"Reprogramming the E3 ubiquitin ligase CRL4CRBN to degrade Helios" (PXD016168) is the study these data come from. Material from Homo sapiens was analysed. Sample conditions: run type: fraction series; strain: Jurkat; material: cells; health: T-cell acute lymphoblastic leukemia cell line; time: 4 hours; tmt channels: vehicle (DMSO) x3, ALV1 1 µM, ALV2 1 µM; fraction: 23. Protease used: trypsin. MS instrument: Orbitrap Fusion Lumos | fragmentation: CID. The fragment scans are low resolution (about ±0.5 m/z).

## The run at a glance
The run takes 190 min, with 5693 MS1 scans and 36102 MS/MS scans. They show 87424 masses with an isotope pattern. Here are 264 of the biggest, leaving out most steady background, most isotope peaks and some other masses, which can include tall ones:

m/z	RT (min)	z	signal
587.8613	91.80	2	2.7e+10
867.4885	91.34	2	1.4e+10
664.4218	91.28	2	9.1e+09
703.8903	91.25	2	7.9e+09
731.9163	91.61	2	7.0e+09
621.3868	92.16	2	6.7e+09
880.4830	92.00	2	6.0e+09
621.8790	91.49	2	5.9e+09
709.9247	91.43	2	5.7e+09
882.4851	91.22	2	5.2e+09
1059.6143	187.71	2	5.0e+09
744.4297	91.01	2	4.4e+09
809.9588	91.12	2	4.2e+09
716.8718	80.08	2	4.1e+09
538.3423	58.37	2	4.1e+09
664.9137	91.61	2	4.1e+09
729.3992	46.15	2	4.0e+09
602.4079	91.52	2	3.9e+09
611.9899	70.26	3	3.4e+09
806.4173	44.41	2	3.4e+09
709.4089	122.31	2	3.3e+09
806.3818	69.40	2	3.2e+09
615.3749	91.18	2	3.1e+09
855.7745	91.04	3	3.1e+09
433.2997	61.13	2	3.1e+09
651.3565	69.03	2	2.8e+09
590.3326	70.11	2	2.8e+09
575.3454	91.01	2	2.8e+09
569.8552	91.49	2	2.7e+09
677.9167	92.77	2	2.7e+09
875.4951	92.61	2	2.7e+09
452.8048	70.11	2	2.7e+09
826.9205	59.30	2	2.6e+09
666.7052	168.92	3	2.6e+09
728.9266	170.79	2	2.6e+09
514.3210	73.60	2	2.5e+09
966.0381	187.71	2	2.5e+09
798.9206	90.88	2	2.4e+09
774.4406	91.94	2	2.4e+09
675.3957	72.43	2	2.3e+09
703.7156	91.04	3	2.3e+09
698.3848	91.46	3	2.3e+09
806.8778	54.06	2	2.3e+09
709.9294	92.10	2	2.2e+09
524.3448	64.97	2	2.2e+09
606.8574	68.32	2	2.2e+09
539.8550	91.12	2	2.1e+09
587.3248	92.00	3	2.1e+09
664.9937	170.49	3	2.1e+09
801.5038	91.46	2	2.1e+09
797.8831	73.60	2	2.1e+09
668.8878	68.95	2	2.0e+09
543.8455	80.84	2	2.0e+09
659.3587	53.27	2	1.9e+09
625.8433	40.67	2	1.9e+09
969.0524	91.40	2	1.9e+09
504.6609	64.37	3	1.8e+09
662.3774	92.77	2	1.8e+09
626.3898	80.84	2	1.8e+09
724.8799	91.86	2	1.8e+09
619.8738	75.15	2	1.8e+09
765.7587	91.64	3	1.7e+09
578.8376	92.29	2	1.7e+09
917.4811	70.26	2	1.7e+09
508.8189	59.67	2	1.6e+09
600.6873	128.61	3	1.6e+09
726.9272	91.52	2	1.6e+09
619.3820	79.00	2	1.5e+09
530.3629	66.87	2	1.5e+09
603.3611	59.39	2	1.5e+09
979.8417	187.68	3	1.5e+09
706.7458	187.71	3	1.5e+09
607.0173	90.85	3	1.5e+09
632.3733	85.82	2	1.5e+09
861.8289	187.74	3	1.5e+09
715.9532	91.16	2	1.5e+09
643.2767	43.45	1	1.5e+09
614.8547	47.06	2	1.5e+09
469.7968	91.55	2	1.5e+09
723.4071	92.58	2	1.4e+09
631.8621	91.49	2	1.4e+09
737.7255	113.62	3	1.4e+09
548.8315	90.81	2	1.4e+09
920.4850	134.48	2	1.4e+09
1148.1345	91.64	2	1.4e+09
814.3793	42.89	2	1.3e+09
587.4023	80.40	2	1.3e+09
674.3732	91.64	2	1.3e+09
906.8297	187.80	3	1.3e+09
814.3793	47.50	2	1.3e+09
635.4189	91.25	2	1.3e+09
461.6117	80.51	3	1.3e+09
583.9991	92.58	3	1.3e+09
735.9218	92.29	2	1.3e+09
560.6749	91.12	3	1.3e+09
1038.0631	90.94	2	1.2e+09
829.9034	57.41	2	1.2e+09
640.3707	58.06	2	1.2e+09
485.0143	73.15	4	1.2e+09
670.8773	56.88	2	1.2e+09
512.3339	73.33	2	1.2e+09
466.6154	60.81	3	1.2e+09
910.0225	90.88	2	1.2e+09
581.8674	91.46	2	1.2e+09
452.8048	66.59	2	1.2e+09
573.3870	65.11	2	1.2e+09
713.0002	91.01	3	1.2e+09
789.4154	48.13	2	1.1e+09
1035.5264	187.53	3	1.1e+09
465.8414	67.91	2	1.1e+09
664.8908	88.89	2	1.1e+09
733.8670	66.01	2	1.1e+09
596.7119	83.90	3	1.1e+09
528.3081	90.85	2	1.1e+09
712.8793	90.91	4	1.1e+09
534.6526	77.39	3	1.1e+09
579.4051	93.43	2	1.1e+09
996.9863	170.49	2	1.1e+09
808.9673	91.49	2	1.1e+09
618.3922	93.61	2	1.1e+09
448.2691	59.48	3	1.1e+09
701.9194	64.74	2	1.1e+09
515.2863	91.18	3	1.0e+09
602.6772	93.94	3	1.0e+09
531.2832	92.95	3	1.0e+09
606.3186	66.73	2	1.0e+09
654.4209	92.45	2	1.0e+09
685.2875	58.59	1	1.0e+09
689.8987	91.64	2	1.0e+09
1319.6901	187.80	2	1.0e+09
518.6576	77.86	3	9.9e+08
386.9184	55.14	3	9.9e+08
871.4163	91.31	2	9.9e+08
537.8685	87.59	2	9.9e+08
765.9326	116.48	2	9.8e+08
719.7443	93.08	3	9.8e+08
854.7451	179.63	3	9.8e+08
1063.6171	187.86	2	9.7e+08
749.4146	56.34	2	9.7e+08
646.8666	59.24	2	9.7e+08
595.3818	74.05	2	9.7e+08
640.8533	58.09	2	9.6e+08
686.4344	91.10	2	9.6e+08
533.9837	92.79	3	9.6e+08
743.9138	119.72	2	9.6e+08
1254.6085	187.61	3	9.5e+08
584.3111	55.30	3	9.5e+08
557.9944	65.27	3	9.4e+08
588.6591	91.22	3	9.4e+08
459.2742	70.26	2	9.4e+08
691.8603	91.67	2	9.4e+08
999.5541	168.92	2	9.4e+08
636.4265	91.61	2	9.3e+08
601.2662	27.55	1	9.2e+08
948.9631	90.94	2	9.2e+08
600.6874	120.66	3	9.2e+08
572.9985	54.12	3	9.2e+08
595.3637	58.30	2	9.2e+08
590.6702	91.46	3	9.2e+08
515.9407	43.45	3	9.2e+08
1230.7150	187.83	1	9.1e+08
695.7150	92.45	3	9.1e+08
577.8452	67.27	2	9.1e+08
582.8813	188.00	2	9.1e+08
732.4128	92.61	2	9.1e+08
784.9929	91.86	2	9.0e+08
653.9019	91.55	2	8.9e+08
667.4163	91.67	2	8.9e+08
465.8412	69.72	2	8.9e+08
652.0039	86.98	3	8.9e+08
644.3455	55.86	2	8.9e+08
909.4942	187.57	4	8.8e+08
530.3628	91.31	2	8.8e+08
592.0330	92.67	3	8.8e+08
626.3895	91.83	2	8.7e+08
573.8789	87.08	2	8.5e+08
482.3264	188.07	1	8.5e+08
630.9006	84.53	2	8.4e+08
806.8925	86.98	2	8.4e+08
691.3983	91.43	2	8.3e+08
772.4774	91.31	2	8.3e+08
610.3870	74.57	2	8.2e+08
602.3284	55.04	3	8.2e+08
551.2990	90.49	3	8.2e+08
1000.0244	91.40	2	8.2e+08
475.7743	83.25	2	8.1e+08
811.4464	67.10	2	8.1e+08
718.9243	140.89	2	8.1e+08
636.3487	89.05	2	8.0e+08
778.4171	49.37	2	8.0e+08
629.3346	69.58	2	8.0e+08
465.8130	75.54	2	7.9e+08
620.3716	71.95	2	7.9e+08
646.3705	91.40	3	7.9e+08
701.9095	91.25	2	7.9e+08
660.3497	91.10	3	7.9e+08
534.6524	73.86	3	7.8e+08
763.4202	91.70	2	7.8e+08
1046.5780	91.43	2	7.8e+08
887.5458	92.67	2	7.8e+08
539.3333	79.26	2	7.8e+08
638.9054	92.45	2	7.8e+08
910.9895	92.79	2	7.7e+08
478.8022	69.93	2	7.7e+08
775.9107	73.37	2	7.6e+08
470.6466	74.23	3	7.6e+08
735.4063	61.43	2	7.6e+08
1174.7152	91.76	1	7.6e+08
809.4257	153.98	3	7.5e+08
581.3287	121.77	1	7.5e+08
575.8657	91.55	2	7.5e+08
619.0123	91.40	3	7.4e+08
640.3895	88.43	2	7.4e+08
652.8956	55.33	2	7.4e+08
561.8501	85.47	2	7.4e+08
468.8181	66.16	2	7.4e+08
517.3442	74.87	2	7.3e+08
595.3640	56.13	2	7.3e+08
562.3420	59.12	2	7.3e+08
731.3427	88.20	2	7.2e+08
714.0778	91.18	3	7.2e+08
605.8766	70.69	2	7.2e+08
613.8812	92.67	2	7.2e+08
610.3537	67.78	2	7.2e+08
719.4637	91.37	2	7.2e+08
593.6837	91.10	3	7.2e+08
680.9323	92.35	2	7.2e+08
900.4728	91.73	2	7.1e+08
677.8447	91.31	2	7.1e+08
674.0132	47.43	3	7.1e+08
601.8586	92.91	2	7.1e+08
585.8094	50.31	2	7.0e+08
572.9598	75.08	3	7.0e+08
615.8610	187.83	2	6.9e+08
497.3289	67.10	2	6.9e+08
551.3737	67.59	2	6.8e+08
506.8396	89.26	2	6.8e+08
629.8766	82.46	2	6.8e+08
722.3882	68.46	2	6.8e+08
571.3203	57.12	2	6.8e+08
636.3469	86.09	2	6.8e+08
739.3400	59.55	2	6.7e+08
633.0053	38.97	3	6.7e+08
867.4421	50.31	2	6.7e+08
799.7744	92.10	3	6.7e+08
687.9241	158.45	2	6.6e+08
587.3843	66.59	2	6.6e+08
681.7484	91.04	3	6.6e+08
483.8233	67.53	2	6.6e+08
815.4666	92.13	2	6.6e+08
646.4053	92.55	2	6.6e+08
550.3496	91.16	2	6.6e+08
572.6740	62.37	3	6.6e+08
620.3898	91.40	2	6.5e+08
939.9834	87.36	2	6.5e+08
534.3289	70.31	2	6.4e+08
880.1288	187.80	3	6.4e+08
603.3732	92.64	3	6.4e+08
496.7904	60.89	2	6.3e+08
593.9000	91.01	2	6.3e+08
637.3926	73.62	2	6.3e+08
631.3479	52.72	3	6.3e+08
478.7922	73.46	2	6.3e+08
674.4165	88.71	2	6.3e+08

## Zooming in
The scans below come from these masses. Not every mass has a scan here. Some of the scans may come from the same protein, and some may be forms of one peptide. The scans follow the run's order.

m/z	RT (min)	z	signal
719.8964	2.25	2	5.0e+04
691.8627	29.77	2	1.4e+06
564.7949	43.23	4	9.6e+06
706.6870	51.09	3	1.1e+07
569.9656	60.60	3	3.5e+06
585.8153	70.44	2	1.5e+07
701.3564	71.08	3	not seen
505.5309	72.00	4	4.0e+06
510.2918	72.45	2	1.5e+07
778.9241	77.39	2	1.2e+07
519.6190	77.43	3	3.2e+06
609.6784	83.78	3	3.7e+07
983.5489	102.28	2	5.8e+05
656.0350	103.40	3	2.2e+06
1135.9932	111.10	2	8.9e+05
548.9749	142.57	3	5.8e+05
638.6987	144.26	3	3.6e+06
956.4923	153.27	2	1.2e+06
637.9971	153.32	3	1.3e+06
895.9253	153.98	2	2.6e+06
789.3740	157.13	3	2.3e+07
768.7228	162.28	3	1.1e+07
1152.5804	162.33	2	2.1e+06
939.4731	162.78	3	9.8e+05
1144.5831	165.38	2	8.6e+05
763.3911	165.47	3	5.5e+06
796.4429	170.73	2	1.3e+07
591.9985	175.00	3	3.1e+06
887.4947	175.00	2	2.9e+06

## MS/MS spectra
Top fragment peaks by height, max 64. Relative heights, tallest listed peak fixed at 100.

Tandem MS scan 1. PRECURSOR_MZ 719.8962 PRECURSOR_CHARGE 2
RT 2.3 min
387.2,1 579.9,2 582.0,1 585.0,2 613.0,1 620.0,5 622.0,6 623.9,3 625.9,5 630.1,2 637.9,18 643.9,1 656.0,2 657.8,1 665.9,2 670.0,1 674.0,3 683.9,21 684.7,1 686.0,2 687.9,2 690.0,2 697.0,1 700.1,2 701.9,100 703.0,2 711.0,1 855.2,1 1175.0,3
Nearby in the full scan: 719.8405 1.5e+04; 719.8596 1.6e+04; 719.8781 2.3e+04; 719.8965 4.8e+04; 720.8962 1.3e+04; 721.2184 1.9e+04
Proposed peptide: none found

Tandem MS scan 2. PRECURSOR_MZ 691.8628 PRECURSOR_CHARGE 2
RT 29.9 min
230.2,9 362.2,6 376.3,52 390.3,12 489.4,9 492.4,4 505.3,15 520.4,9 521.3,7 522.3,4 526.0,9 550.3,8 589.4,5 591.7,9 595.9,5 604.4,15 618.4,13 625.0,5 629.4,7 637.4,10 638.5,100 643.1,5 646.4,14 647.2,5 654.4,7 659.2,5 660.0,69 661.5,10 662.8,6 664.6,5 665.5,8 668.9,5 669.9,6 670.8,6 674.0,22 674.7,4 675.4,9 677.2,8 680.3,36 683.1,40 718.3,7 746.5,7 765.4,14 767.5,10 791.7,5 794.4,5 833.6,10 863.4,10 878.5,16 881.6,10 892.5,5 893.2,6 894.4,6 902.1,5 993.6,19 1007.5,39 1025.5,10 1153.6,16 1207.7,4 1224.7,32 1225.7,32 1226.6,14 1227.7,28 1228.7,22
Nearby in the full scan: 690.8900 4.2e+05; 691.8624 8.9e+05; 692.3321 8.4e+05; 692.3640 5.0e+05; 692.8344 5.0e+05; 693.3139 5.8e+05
Proposed peptide: (tmt)-C(cam)C(cam)SQLEK(tmt)
Confidence: confident, 99%
Peak annotations: a1 362.2 | y1 376.3 | b1 390.3 | y2 505.3 | b2 550.3 | y3 618.4 | b3 637.4 | parent-H2O 2+ 683.1 | y4 746.5 | b4 765.4 | y5 833.6 | b5 878.5 | y6 993.6 | b6 1007.5

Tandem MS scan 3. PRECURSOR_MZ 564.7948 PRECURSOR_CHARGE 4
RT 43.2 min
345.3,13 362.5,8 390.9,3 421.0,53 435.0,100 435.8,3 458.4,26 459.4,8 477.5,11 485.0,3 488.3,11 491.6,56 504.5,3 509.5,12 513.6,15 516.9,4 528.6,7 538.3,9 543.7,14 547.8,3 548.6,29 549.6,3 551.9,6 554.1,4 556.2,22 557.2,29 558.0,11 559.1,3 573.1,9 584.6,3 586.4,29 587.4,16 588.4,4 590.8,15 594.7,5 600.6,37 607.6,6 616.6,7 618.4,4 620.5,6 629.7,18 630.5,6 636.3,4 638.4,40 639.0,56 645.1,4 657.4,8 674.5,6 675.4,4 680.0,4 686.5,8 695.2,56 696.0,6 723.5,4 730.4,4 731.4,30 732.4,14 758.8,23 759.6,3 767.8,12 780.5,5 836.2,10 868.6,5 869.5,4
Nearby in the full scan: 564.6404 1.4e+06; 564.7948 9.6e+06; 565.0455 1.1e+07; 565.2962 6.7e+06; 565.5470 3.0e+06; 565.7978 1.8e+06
Proposed peptide: (tmt)-EEVSGHLYSGSTGHQIGLR
Confidence: confident, 99%
Peak annotations: y3 345.3 | y6 2+ 362.5 | b6 2+ 435.0 | y4 458.4 | y4 isotope 459.4 | y9 2+ 485.0 | b2 488.3 | b7 2+ 491.6 | y14 3+ 509.5 | y10 2+ 513.6 | y11 2+ 557.2 | b8 2+ 573.1 | y5 586.4 | b15 3+ 600.6 | y12 2+ 638.4 | b4 674.5 | b4 isotope 675.4 | y13 2+ 695.2 | y6 723.5 | b5 731.4 | b5 isotope 732.4 | y7 780.5 | b14 2+ 836.2 | b6 868.6

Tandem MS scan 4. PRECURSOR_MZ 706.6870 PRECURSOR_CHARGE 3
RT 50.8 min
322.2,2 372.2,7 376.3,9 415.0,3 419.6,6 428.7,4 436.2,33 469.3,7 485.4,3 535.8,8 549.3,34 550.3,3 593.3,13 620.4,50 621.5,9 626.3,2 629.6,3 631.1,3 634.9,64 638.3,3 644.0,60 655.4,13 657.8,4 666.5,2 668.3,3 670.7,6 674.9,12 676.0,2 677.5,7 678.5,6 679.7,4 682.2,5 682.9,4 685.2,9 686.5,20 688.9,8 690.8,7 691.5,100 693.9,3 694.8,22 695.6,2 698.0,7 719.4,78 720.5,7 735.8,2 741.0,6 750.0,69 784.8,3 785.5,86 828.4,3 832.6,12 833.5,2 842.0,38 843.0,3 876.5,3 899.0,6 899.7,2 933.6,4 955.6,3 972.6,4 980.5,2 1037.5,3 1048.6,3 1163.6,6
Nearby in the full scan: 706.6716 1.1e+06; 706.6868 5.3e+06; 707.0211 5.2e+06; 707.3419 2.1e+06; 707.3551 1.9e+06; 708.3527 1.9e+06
Proposed peptide: (tmt)-HSNSNSVDDTIVALNM(ox)R
Confidence: confident, 99%
Peak annotations: y2 322.2 | b5-H2O 2+ 376.3 | y3 436.2 | b8 2+ 535.8 | y4 549.3 | b9 2+ 593.3 | y5 620.4 | y5 isotope 621.5 | b10-H2O 2+ 634.9 | b4-NH3 638.3 | b10 2+ 644.0 | b4 655.4 | b11-H2O 2+ 691.5 | y6 719.4 | y6 isotope 720.5 | b12 2+ 750.0 | b13 2+ 785.5 | y7 832.6 | y7 isotope 833.5 | b14 2+ 842.0 | y16 2+ 876.5 | b15 2+ 899.0 | y8 933.6 | b7 955.6 | b16 2+ 972.6 | y9 1048.6 | y10 1163.6

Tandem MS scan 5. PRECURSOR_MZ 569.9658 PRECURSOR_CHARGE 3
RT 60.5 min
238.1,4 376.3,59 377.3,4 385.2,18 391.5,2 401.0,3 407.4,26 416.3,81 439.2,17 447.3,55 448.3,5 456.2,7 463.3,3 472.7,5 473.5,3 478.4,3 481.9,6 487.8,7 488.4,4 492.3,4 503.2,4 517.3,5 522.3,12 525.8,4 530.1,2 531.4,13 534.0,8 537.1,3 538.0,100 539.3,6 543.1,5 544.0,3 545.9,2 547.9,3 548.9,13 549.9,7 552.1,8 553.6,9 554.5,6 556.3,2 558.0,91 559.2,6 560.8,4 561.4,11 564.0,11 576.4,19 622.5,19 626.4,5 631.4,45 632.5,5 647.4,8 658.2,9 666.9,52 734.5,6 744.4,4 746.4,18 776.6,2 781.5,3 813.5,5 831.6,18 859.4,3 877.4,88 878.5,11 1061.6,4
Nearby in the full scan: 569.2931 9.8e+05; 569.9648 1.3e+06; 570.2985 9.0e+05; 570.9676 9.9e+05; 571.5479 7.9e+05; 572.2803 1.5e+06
Proposed peptide: (tmt)-C(cam)LENMPSAEAK(tmt)
Confidence: confident, 99%
Peak annotations: y1 376.3 | y1 isotope 377.3 | y6-H2O 2+ 407.4 | y6 2+ 416.3 | b5 2+ 439.2 | y2 447.3 | y2 isotope 448.3 | y7 2+ 481.9 | b6 2+ 487.8 | b7-H2O 2+ 522.3 | b7 2+ 531.4 | b8-H2O 2+ 558.0 | parent-H2O 3+ 564.0 | y3 576.4 | b9-H2O 2+ 622.5 | b9 2+ 631.4 | y4 647.4 | b10 2+ 666.9 | y5 734.5 | b4 746.4 | y6-H2O 813.5 | y6 831.6 | b5-H2O 859.4 | b5 877.4 | b5 isotope 878.5 | b7 1061.6

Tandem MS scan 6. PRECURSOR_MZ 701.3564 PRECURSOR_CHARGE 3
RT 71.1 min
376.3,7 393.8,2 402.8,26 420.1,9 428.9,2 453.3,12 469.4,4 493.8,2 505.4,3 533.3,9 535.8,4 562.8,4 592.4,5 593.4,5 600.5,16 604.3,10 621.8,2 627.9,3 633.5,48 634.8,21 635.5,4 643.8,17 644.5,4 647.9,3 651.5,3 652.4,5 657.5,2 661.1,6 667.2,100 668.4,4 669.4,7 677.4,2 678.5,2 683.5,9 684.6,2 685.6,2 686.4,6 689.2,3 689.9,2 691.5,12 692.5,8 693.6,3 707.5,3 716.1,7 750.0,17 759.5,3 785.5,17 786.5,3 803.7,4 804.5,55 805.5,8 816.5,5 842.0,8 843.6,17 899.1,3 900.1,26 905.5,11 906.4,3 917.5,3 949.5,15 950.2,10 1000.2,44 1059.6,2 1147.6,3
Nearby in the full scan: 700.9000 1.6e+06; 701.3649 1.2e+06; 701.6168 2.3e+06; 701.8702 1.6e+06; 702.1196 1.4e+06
Compared with scan 4, this peptide measures about 15.99 Da lighter. The peaks in common include scan 4's b8 2+, b10 2+, b12 2+, b13 2+, b14 2+ and b15 2+. Moved by the same mass: that scan's y3 to 420.1, y4 to 533.3, y5 to 604.3, y7 to 816.5, y8 to 917.5.
Proposed peptide: (tmt)-HSNSNSVDDTIVALNMR
Confidence: confident, 99%
Peak annotations: y3 420.1 | y4 533.3 | b8 2+ 535.8 | y5 604.3 | b10-H2O 2+ 634.8 | b10 2+ 643.8 | y12 2+ 667.2 | y6-NH3 686.4 | b11-H2O 2+ 691.5 | b12 2+ 750.0 | b13 2+ 785.5 | y7 816.5 | b14 2+ 842.0 | b15 2+ 899.1 | y8 917.5 | y10 1147.6

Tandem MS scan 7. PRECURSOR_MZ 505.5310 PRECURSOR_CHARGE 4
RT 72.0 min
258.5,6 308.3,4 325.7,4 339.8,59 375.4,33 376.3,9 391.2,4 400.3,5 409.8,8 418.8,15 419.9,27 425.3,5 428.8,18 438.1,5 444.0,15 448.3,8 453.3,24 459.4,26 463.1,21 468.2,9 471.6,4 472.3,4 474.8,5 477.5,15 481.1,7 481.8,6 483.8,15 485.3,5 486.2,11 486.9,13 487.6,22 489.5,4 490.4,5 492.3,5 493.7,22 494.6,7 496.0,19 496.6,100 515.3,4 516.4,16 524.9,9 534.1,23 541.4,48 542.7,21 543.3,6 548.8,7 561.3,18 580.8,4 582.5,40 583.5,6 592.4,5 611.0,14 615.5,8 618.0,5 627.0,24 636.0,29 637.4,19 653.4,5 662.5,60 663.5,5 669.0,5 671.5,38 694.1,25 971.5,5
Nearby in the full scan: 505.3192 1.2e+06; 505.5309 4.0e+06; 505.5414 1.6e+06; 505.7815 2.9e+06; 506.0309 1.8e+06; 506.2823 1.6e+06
Proposed peptide: (tmt)-TPLHASVIN(deam)GHTLC(cam)LR
Confidence: confident, 99%
Peak annotations: b4 2+ 339.8 | b5 2+ 375.4 | y7 2+ 428.8 | y3 448.3 | y8-H2O 2+ 477.5 | y8 2+ 486.2 | y13 3+ 493.7 | b8 2+ or b13 3+ 524.9 | b3 541.4 | y4 561.3 | b9 2+ 582.5 | y10 2+ 592.4 | b10 2+ 611.0 | y11-H2O 2+ 627.0 | y11 2+ 636.0 | y5 662.5 | y5 isotope 663.5 | y12 2+ 671.5 | y8 971.5

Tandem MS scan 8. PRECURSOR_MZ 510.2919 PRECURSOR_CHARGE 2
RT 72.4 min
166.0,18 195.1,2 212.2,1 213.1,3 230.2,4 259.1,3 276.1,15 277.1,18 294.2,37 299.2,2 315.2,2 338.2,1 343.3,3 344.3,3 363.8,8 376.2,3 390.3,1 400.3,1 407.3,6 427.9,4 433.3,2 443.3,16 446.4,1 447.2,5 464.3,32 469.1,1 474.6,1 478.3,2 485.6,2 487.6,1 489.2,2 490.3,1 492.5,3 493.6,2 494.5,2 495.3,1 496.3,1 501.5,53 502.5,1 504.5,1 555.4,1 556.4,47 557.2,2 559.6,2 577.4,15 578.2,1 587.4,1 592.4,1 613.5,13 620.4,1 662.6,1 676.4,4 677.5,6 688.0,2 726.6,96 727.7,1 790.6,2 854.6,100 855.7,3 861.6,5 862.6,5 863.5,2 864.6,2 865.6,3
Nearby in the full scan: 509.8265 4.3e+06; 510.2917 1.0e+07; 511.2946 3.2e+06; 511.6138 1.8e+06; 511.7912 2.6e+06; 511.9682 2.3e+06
Proposed peptide: (tmt)-NVIGLQM(ox)
Confidence: confident, 99%
Peak annotations: y1 166.0 | y2-H2O 276.1 | y2-NH3 277.1 | y2 294.2 | b1 344.3 | y3 407.3 | b2 443.3 | y4-NH3 447.2 | y4 464.3 | parent-H2O 2+ 501.5 | b3 556.4 | b3 isotope 557.2 | y5 577.4 | y5 isotope 578.2 | b4 613.5 | y6 676.4 | b5 726.6 | b5 isotope 727.7 | b6 854.6 | b6 isotope 855.7

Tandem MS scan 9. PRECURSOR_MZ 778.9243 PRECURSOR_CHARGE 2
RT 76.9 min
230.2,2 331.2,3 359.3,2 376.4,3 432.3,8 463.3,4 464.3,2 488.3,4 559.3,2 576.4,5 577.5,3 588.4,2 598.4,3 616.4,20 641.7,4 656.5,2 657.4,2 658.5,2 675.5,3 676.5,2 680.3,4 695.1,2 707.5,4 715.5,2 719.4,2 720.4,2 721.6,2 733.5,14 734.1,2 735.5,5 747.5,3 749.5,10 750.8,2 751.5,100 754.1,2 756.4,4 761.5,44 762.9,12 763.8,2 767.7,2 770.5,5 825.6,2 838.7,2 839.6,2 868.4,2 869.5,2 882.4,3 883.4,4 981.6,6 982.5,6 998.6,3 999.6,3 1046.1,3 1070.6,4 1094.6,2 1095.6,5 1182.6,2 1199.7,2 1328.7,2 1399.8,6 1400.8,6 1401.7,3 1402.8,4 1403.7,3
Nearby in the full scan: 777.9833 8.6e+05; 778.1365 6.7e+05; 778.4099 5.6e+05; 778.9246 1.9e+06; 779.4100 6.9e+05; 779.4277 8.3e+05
Proposed peptide: (tmt)-EEAC(cam)YVLSK(tmt)
Confidence: probable, 90%
Peak annotations: a1 331.2 | y1 376.4 | y2 463.3 | b2 488.3 | y3 576.4 | y4-H2O 657.4 | y4 675.5 | b4 719.4 | y5 838.7 | b5 882.4 | y6 998.6 | b7 1094.6

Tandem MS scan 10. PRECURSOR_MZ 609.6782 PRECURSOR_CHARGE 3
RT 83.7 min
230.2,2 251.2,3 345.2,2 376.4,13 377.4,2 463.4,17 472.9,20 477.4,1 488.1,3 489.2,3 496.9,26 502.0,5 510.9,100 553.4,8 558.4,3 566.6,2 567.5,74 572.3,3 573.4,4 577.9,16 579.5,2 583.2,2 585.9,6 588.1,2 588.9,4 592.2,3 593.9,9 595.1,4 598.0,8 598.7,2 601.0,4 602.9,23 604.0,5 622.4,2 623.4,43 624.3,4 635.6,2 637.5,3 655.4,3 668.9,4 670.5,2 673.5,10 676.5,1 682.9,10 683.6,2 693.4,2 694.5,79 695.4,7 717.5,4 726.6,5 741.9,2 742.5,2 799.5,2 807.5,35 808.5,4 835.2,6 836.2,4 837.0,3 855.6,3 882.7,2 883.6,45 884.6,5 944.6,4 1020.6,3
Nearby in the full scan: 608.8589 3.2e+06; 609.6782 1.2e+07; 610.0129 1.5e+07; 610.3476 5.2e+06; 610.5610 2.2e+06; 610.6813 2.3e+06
Proposed peptide: (tmt)-DLNTPLHLAC(cam)SK(tmt)
Confidence: confident, 99%
Peak annotations: b1 345.2 | y1 376.4 | y1 isotope 377.4 | y2 463.4 | y6 2+ 472.9 | b7 2+ 510.9 | b8 2+ 567.5 | y8 2+ 577.9 | b9-H2O 2+ 593.9 | b9 2+ 602.9 | y3 623.4 | y3 isotope 624.3 | b4-H2O 655.4 | b4 673.5 | b10 2+ 682.9 | y4 694.5 | y4 isotope 695.4 | b11 2+ 726.6 | y11 2+ 741.9 | y5 807.5 | y5 isotope 808.5 | b6 883.6 | b6 isotope 884.6 | y6 944.6 | b7 1020.6

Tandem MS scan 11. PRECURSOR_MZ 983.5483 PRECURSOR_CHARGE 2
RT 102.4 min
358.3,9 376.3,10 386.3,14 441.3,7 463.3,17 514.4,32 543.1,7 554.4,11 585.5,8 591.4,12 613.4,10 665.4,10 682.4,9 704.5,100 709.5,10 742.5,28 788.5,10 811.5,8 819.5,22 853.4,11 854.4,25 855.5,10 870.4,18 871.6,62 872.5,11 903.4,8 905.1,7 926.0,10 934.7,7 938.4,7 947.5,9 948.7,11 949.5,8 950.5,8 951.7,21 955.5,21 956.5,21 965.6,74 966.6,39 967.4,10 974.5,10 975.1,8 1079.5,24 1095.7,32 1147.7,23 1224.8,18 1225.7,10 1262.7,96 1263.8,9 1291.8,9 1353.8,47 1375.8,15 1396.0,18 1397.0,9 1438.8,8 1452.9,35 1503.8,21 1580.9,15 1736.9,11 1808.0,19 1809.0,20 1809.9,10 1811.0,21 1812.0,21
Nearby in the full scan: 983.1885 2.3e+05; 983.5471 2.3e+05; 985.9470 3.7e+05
Proposed peptide: (tmt)-GVQVEEIYDLQSK(tmt)
Confidence: confident, 99%
Peak annotations: a2 or y1-H2O 358.3 | y1 376.3 | b2 386.3 | y2 463.3 | b3 514.4 | a4 585.5 | y3 591.4 | b4 613.4 | y4 704.5 | b5 742.5 | y5 819.5 | b6-H2O 853.4 | b6-NH3 854.4 | b6-NH3 isotope 855.5 | b6 871.6 | b6 isotope 872.5 | y6-NH3 965.6 | y6-NH3 isotope 966.6 | parent-H2O 2+ 974.5 | y7 1095.7 | b8 1147.7 | y8 1224.8 | y8 isotope 1225.7 | b9 1262.7 | b9 isotope 1263.8 | y9 1353.8 | b10 1375.8 | y10 1452.9 | b11 1503.8 | y11 1580.9

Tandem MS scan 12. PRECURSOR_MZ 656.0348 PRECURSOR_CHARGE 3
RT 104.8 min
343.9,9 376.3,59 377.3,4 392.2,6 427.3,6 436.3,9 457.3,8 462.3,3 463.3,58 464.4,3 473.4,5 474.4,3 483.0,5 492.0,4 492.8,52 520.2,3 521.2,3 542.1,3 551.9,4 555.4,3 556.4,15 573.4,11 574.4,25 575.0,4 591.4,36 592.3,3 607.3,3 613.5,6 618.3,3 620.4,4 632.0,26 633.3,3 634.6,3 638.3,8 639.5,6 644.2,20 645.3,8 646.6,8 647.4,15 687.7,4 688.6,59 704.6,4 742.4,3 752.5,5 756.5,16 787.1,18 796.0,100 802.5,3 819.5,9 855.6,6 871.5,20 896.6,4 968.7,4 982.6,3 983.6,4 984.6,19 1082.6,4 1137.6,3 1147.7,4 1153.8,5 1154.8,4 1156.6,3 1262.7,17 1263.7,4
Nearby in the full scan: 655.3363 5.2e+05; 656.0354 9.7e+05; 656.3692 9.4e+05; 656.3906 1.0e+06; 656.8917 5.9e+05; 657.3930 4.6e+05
The same neutral mass as scan 11, at another charge, but 2 min later. The peaks in common include scan 11's b6, b8, b9, y1, y2, y3, y4 and y5.
Proposed peptide: (tmt)-GVQVEEIYDLQSK(tmt)
Confidence: confident, 99%
Peak annotations: y1 376.3 | y1 isotope 377.3 | b6 2+ 436.3 | y2 463.3 | y2 isotope 464.4 | y6 2+ 492.0 | b7 2+ 492.8 | y3-H2O 573.4 | b8 2+ or y3-NH3 574.4 | y3 591.4 | y3 isotope 592.3 | b4 613.5 | b9 2+ 632.0 | b10 2+ 688.6 | y4 704.6 | b5 742.4 | b11 2+ 752.5 | b12-H2O 2+ 787.1 | b12 2+ 796.0 | y5-NH3 802.5 | y5 819.5 | b6 871.5 | y6 982.6 | b7 984.6 | b8 1147.7 | b9 1262.7 | b9 isotope 1263.7

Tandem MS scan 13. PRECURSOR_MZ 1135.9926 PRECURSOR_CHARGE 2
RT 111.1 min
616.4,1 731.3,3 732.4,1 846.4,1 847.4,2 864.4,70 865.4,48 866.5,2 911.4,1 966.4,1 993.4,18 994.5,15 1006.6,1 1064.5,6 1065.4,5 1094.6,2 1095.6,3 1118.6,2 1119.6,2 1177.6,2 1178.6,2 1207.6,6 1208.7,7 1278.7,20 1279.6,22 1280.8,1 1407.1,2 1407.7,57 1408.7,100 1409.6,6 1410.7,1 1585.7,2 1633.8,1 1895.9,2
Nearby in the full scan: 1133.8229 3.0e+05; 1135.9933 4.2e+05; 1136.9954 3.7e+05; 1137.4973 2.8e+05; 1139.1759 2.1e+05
Proposed peptide: (tmt)-DAAAEYDELAEPQDFQDD
Confidence: possible, 60%
Also possible: other (possible, 40%)
Peak annotations: y7-H2O 846.4 | y7-NH3 847.4 | y7 864.4 | y7 isotope 865.4 | y8 993.4 | y9 1064.5 | b8 1094.6 | y10 1177.6 | y10 isotope 1178.6 | b9 1207.6 | b10 1278.7 | b11 1407.7

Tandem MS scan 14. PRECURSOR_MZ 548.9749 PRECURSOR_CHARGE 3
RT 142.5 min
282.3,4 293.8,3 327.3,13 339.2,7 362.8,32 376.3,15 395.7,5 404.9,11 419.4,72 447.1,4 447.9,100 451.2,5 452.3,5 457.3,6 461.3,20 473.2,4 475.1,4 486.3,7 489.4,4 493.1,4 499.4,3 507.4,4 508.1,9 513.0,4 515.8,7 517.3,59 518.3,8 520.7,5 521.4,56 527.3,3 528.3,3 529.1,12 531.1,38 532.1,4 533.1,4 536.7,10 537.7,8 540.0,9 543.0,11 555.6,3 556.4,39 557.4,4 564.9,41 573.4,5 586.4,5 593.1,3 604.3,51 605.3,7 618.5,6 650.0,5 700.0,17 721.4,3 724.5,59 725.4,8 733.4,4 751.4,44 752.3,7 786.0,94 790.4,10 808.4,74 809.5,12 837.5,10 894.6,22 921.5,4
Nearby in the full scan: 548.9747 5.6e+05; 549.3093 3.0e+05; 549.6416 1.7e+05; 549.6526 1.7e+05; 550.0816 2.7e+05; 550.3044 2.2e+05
Proposed peptide: (tmt)-AVGVPALGFSPMNR
Confidence: confident, 99%
Peak annotations: b5 2+ 327.3 | y6 2+ 376.3 | y7 2+ 404.9 | b7 2+ 419.4 | b8 2+ 447.9 | b3 457.3 | y8 2+ 461.3 | y4 517.3 | y4 isotope 518.3 | b9 2+ 521.4 | parent-H2O 3+ 543.0 | b4 556.4 | b4 isotope 557.4 | b10 2+ 564.9 | y5 604.3 | y5 isotope 605.3 | b6 724.5 | b6 isotope 725.4 | y6-H2O 733.4 | y6 751.4 | y6 isotope 752.3 | y7-H2O 790.4 | y7 808.4 | y7 isotope 809.5 | b7 837.5 | b8 894.6 | y8 921.5

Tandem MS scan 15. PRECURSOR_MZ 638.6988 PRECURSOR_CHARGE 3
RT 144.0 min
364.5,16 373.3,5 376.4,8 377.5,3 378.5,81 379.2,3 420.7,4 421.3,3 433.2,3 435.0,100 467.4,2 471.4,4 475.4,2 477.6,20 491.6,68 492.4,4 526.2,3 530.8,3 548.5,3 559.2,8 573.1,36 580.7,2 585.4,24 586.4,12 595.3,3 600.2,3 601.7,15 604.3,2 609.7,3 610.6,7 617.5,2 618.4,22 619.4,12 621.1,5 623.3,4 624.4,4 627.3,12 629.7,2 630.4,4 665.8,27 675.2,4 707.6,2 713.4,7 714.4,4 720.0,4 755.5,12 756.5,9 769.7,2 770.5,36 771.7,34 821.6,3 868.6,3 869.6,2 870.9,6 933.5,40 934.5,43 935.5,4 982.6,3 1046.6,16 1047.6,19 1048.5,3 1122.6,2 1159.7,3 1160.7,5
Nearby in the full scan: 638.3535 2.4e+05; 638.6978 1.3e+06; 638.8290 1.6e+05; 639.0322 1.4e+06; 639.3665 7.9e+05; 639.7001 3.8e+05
Proposed peptide: (tmt)-QLFHLIYGQPDVVR
Confidence: confident, 99%
Peak annotations: y3 373.3 | b4 2+ 378.5 | b5 2+ 435.0 | y8 2+ 467.4 | b2 471.4 | b6 2+ 491.6 | b7 2+ 573.1 | y5 585.4 | y5 isotope 586.4 | b8 2+ 601.7 | b3 618.4 | b9 2+ 665.8 | y6 713.4 | b4 755.5 | y7 770.5 | b5 868.6 | y8 933.5 | y9 1046.6 | y10 1159.7

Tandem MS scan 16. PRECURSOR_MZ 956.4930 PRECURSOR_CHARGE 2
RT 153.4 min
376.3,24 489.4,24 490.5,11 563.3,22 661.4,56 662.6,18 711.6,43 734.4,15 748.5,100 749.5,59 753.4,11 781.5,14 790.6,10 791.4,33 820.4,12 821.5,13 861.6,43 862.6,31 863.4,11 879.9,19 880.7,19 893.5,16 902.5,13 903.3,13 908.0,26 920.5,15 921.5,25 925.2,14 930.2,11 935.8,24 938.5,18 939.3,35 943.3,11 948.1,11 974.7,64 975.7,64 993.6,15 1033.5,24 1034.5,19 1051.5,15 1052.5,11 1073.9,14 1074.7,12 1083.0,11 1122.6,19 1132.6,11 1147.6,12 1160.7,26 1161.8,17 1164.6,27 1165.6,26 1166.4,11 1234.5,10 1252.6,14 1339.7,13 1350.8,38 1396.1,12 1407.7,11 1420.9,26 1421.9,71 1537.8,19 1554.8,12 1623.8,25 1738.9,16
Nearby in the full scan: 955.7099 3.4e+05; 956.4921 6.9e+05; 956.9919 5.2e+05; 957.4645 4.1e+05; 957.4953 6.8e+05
Proposed peptide: EMAC(cam)PYSVLISGDIK(tmt)
Confidence: confident, 99%
Peak annotations: y1 376.3 | y2 489.4 | y4 661.4 | b6-H2O 734.4 | y5 748.5 | y5 isotope 749.5 | y12 2+ 791.4 | y6 861.6 | b8 938.5 | y7 974.7 | b9-H2O 1033.5 | b9-H2O isotope 1034.5 | b9 1051.5 | b9 isotope 1052.5 | y9 1160.7 | y9 isotope 1161.8 | b10 1164.6 | y11 1420.9

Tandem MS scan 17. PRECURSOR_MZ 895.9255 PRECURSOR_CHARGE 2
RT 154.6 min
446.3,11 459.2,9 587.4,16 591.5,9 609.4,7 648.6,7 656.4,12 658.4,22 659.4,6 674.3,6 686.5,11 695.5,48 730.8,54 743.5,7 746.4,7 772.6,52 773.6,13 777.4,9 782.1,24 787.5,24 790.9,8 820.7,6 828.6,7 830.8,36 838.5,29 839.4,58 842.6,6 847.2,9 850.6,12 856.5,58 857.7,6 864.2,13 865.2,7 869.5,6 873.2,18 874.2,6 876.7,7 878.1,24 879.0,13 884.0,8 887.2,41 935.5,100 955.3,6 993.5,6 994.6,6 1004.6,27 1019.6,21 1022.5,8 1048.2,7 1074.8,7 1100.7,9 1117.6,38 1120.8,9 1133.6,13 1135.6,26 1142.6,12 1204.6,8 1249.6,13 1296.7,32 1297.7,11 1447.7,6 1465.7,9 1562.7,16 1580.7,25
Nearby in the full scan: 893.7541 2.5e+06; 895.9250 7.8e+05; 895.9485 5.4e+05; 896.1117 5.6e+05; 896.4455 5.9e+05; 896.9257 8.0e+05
Proposed peptide: (tmt)-NEGQDATM(ox)YC(cam)K(tmt)
Confidence: probable, 90%
Peak annotations: b4 658.4 | b4 isotope 659.4 | y4-H2O 828.6 | parent-H2O 2+ 887.2 | y7 1133.6 | y10 1447.7

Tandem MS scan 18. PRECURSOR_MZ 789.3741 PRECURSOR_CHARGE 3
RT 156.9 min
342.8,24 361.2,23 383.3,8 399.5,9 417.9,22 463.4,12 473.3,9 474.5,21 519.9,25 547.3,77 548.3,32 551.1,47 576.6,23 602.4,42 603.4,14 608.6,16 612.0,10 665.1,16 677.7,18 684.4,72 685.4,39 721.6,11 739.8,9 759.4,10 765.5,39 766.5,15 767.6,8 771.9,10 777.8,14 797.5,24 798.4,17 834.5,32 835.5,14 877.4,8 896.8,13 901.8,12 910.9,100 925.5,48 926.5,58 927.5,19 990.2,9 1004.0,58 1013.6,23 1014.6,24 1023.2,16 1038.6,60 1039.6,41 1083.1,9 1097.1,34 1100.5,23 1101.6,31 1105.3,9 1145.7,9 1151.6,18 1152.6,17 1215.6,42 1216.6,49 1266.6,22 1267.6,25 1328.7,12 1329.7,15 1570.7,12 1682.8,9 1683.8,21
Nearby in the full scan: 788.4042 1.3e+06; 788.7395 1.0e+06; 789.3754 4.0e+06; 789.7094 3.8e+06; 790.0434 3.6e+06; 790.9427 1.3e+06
Proposed peptide: (tmt)-NEEYC(cam)LLDSSEIHWWR
Confidence: confident, 99%
Peak annotations: y4 2+ 342.8 | y2 361.2 | b4 2+ 383.3 | y5 2+ 399.5 | b5 2+ 463.4 | b2 473.3 | b6 2+ 519.9 | y3 547.3 | y3 isotope 548.3 | y8 2+ 551.1 | b7 2+ 576.6 | b3 602.4 | b3 isotope 603.4 | y9 2+ 608.6 | y10 2+ 665.1 | b9 2+ 677.7 | y4 684.4 | y4 isotope 685.4 | y11 2+ 721.6 | b4 765.5 | b4 isotope 766.5 | y5 797.5 | b13 2+ 910.9 | b5 925.5 | y6 926.5 | y6 isotope 927.5 | b14 2+ 1004.0 | y7 1013.6 | b6 1038.6 | b6 isotope 1039.6 | y8 1100.5 | b7 1151.6 | b7 isotope 1152.6 | y9 1215.6 | b8 1266.6 | y10 1328.7 | b12 1682.8

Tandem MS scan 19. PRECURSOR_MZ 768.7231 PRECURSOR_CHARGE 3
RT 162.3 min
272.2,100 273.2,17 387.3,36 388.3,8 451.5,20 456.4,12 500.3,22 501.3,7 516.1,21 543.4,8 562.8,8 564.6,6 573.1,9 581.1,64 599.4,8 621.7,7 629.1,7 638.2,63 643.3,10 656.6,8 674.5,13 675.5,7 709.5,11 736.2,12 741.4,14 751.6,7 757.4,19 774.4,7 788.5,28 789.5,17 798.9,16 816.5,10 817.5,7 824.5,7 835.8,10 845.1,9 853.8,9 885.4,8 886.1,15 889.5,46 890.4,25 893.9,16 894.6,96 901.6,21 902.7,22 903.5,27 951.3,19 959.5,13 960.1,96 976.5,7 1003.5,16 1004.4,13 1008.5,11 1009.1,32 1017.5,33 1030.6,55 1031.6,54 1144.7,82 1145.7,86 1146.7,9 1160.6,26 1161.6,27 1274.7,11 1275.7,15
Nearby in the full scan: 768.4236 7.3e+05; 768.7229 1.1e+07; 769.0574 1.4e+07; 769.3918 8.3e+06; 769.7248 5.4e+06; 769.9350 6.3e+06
Proposed peptide: (tmt)-LLSMNLENP(ox)SC(cam)NSVLDPR
Confidence: probable, 95%
Peak annotations: y2 272.2 | y3 387.3 | y3 isotope 388.3 | b2 456.4 | y4 500.3 | y4 isotope 501.3 | b3 543.4 | y10 2+ 581.1 | y5 599.4 | y11 2+ 638.2 | b4 674.5 | b4 isotope 675.5 | b5 788.5 | b5 isotope 789.5 | b13 2+ 853.8 | b6 901.6 | b15 2+ 959.5 | b16 2+ 1017.5 | b7 1030.6 | b8 1144.7 | y10 1160.6 | y11 1274.7

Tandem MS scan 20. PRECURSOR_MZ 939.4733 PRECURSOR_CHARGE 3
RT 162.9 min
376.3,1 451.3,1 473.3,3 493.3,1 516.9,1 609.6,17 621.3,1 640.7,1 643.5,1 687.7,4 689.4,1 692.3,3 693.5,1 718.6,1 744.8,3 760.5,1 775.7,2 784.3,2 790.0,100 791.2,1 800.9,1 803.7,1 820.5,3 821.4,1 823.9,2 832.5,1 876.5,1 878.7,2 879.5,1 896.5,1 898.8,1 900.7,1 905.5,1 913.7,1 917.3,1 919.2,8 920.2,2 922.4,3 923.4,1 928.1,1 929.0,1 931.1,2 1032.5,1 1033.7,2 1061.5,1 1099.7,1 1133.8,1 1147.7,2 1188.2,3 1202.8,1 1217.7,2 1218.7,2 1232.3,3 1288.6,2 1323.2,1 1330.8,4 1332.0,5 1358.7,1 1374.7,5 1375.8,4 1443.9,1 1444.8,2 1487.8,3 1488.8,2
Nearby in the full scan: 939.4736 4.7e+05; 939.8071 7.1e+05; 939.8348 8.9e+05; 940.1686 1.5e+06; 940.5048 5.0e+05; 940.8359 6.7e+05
Proposed peptide: (tmt)-VC(cam)GM(ox)QVYQLDTGHYLC(cam)RNK(tmt)
Confidence: unlikely, 35%
Also possible: (tmt)-M(ox)GHLAC(cam)FAGGMFALGADGSRADK(tmt) via the M+2 peak (unlikely, 5%); other (possible, 60%)
More than one sequence is compatible with the scan.
Peak annotations for the first candidate: y2-NH3 473.3 | b12-H2O 2+ 790.0 | y5 919.2 | y5 isotope 920.2

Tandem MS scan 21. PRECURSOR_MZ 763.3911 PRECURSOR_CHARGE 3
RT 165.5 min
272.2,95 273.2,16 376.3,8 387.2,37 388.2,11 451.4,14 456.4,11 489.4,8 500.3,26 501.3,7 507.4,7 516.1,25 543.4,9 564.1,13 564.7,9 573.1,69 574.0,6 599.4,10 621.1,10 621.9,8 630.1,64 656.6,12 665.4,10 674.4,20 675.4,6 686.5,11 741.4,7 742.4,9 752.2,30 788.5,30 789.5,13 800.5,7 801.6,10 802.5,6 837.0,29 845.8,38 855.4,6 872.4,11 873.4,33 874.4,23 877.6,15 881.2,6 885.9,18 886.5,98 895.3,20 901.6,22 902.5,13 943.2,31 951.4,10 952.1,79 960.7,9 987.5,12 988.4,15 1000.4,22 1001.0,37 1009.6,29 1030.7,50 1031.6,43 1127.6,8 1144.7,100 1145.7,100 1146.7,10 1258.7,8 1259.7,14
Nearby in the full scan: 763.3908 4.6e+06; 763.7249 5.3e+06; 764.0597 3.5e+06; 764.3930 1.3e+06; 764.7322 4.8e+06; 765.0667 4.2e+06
Compared with scan 19, the neutral mass is about 16.00 Da lighter. Recurring here: scan 19's b5, b6, b7, b8, y2, y3, y4 and y5. Moved by the same mass, divided by the ion's charge: scan 19's b13 2+ to 845.8, b15 2+ to 951.4, y10 2+ to 573.1, y11 to 1258.7, y11 2+ to 630.1.
Proposed peptide: (tmt)-LLSMNLENPSC(cam)NSVLDPR
Confidence: confident, 99%
Peak annotations: y2 272.2 | y3 387.2 | y3 isotope 388.2 | b2 456.4 | y4 500.3 | y4 isotope 501.3 | b3 543.4 | y10 2+ 573.1 | y5 599.4 | y11 2+ 630.1 | b10 2+ 665.4 | b4 674.4 | b4 isotope 675.4 | y6 686.5 | b5 788.5 | b5 isotope 789.5 | y7 800.5 | b13 2+ 845.8 | y15 2+ 873.4 | b14 2+ 895.3 | b6 901.6 | b6 isotope 902.5 | b15 2+ 951.4 | b7 1030.7 | b8 1144.7 | y11 1258.7

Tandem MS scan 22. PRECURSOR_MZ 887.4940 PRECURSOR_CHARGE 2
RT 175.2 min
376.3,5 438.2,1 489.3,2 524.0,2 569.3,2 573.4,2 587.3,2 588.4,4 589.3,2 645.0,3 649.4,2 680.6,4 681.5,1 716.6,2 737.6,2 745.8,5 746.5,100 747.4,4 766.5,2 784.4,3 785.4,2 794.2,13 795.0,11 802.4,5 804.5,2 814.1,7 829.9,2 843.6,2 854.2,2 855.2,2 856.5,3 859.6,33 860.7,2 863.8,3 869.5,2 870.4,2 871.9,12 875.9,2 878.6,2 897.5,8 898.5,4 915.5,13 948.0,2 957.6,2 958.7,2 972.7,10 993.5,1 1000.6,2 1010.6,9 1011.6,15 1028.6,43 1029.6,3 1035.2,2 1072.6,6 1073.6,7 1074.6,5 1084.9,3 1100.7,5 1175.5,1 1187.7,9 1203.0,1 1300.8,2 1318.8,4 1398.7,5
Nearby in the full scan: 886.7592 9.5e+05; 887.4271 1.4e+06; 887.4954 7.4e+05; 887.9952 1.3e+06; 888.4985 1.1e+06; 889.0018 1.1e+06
Proposed peptide: ENVIMSQILPC(cam)IK(tmt)
Confidence: confident, 99%
Peak annotations: y1 376.3 | y2 489.3 | b5-H2O 569.3 | b5 587.3 | y3 649.4 | y4 746.5 | y4 isotope 747.4 | b7-H2O 784.4 | b7 802.4 | y5 859.6 | y5 isotope 860.7 | parent-H2O 2+ 878.6 | b8-H2O 897.5 | b8 915.5 | y6 972.7 | b9-H2O 1010.6 | b9-NH3 1011.6 | b9 1028.6 | b9 isotope 1029.6 | y7 1100.7 | y8 1187.7 | y9-H2O 1300.8 | y9 1318.8 | b12 1398.7

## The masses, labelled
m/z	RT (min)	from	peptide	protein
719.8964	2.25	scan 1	unlabelled	-
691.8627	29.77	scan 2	(tmt)-C(cam)C(cam)SQLEK(tmt)	ITK
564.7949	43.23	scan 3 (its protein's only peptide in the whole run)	(tmt)-EEVSGHLYSGSTGHQIGLR	FAM234A (rests on one peptide)
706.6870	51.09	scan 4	(tmt)-HSNSNSVDDTIVALNM(ox)R	NUP98
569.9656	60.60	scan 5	(tmt)-C(cam)LENMPSAEAK(tmt)	DCTN4
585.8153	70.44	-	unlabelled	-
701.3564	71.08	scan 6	(tmt)-HSNSNSVDDTIVALNMR	NUP98
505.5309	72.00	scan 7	(tmt)-TPLHASVIN(deam)GHTLC(cam)LR	ANKRD44
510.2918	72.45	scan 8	(tmt)-NVIGLQM(ox)	TAGLN2 (or a close relative)
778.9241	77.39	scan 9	(tmt)-EEAC(cam)YVLSK(tmt)	NBEAL2
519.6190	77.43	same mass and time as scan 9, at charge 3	(tmt)-EEAC(cam)YVLSK(tmt)	NBEAL2
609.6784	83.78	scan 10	(tmt)-DLNTPLHLAC(cam)SK(tmt)	ANKRD44
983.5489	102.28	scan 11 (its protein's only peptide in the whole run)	(tmt)-GVQVEEIYDLQSK(tmt)	BAP1 (rests on one peptide)
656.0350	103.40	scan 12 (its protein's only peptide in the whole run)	(tmt)-GVQVEEIYDLQSK(tmt)	BAP1 (rests on one peptide)
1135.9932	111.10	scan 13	(tmt)-DAAAEYDELAEPQDFQDD (uncertain)	DCTN4, if the peptide is right
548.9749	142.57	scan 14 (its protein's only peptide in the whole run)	(tmt)-AVGVPALGFSPMNR	ACY1 (rests on one peptide)
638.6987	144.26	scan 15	(tmt)-QLFHLIYGQPDVVR	NBEAL2
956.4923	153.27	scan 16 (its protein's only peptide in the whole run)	EMAC(cam)PYSVLISGDIK(tmt)	FAM98B (rests on one peptide)
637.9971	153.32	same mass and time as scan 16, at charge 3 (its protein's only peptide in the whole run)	EMAC(cam)PYSVLISGDIK(tmt)	FAM98B (rests on one peptide)
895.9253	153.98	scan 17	(tmt)-NEGQDATM(ox)YC(cam)K(tmt)	NPTN
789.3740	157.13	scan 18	(tmt)-NEEYC(cam)LLDSSEIHWWR	ITK
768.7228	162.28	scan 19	(tmt)-LLSMNLENP(ox)SC(cam)NSVLDPR	REL
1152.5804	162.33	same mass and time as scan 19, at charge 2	(tmt)-LLSMNLENP(ox)SC(cam)NSVLDPR	REL
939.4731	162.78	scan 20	(tmt)-VC(cam)GM(ox)QVYQLDTGHYLC(cam)RNK(tmt) (only a guess)	-
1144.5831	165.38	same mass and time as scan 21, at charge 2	(tmt)-LLSMNLENPSC(cam)NSVLDPR	REL
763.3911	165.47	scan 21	(tmt)-LLSMNLENPSC(cam)NSVLDPR	REL
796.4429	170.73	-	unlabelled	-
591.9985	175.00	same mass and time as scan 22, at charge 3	ENVIMSQILPC(cam)IK(tmt)	PPP2R1A
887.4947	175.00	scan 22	ENVIMSQILPC(cam)IK(tmt)	PPP2R1A

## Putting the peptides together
- Scans 2 and 18: 2 peptides of Tyrosine-protein kinase ITK/TSK (ITK, Q08881). These scans cover residues 132-138 and 195-210 of its 620 residues.
- Scans 7 and 10: 2 peptides of Serine/threonine-protein phosphatase 6 regulatory ankyrin repeat subunit B (ANKRD44, Q8N8A2). These scans cover residues 636-651 and 905-916 of its 993 residues.
- Scans 9 and 15: 2 peptides of Neurobeachin-like protein 2 (NBEAL2, Q6ZNJ1). These scans cover residues 1263-1276 and 1616-1624 of its 2754 residues.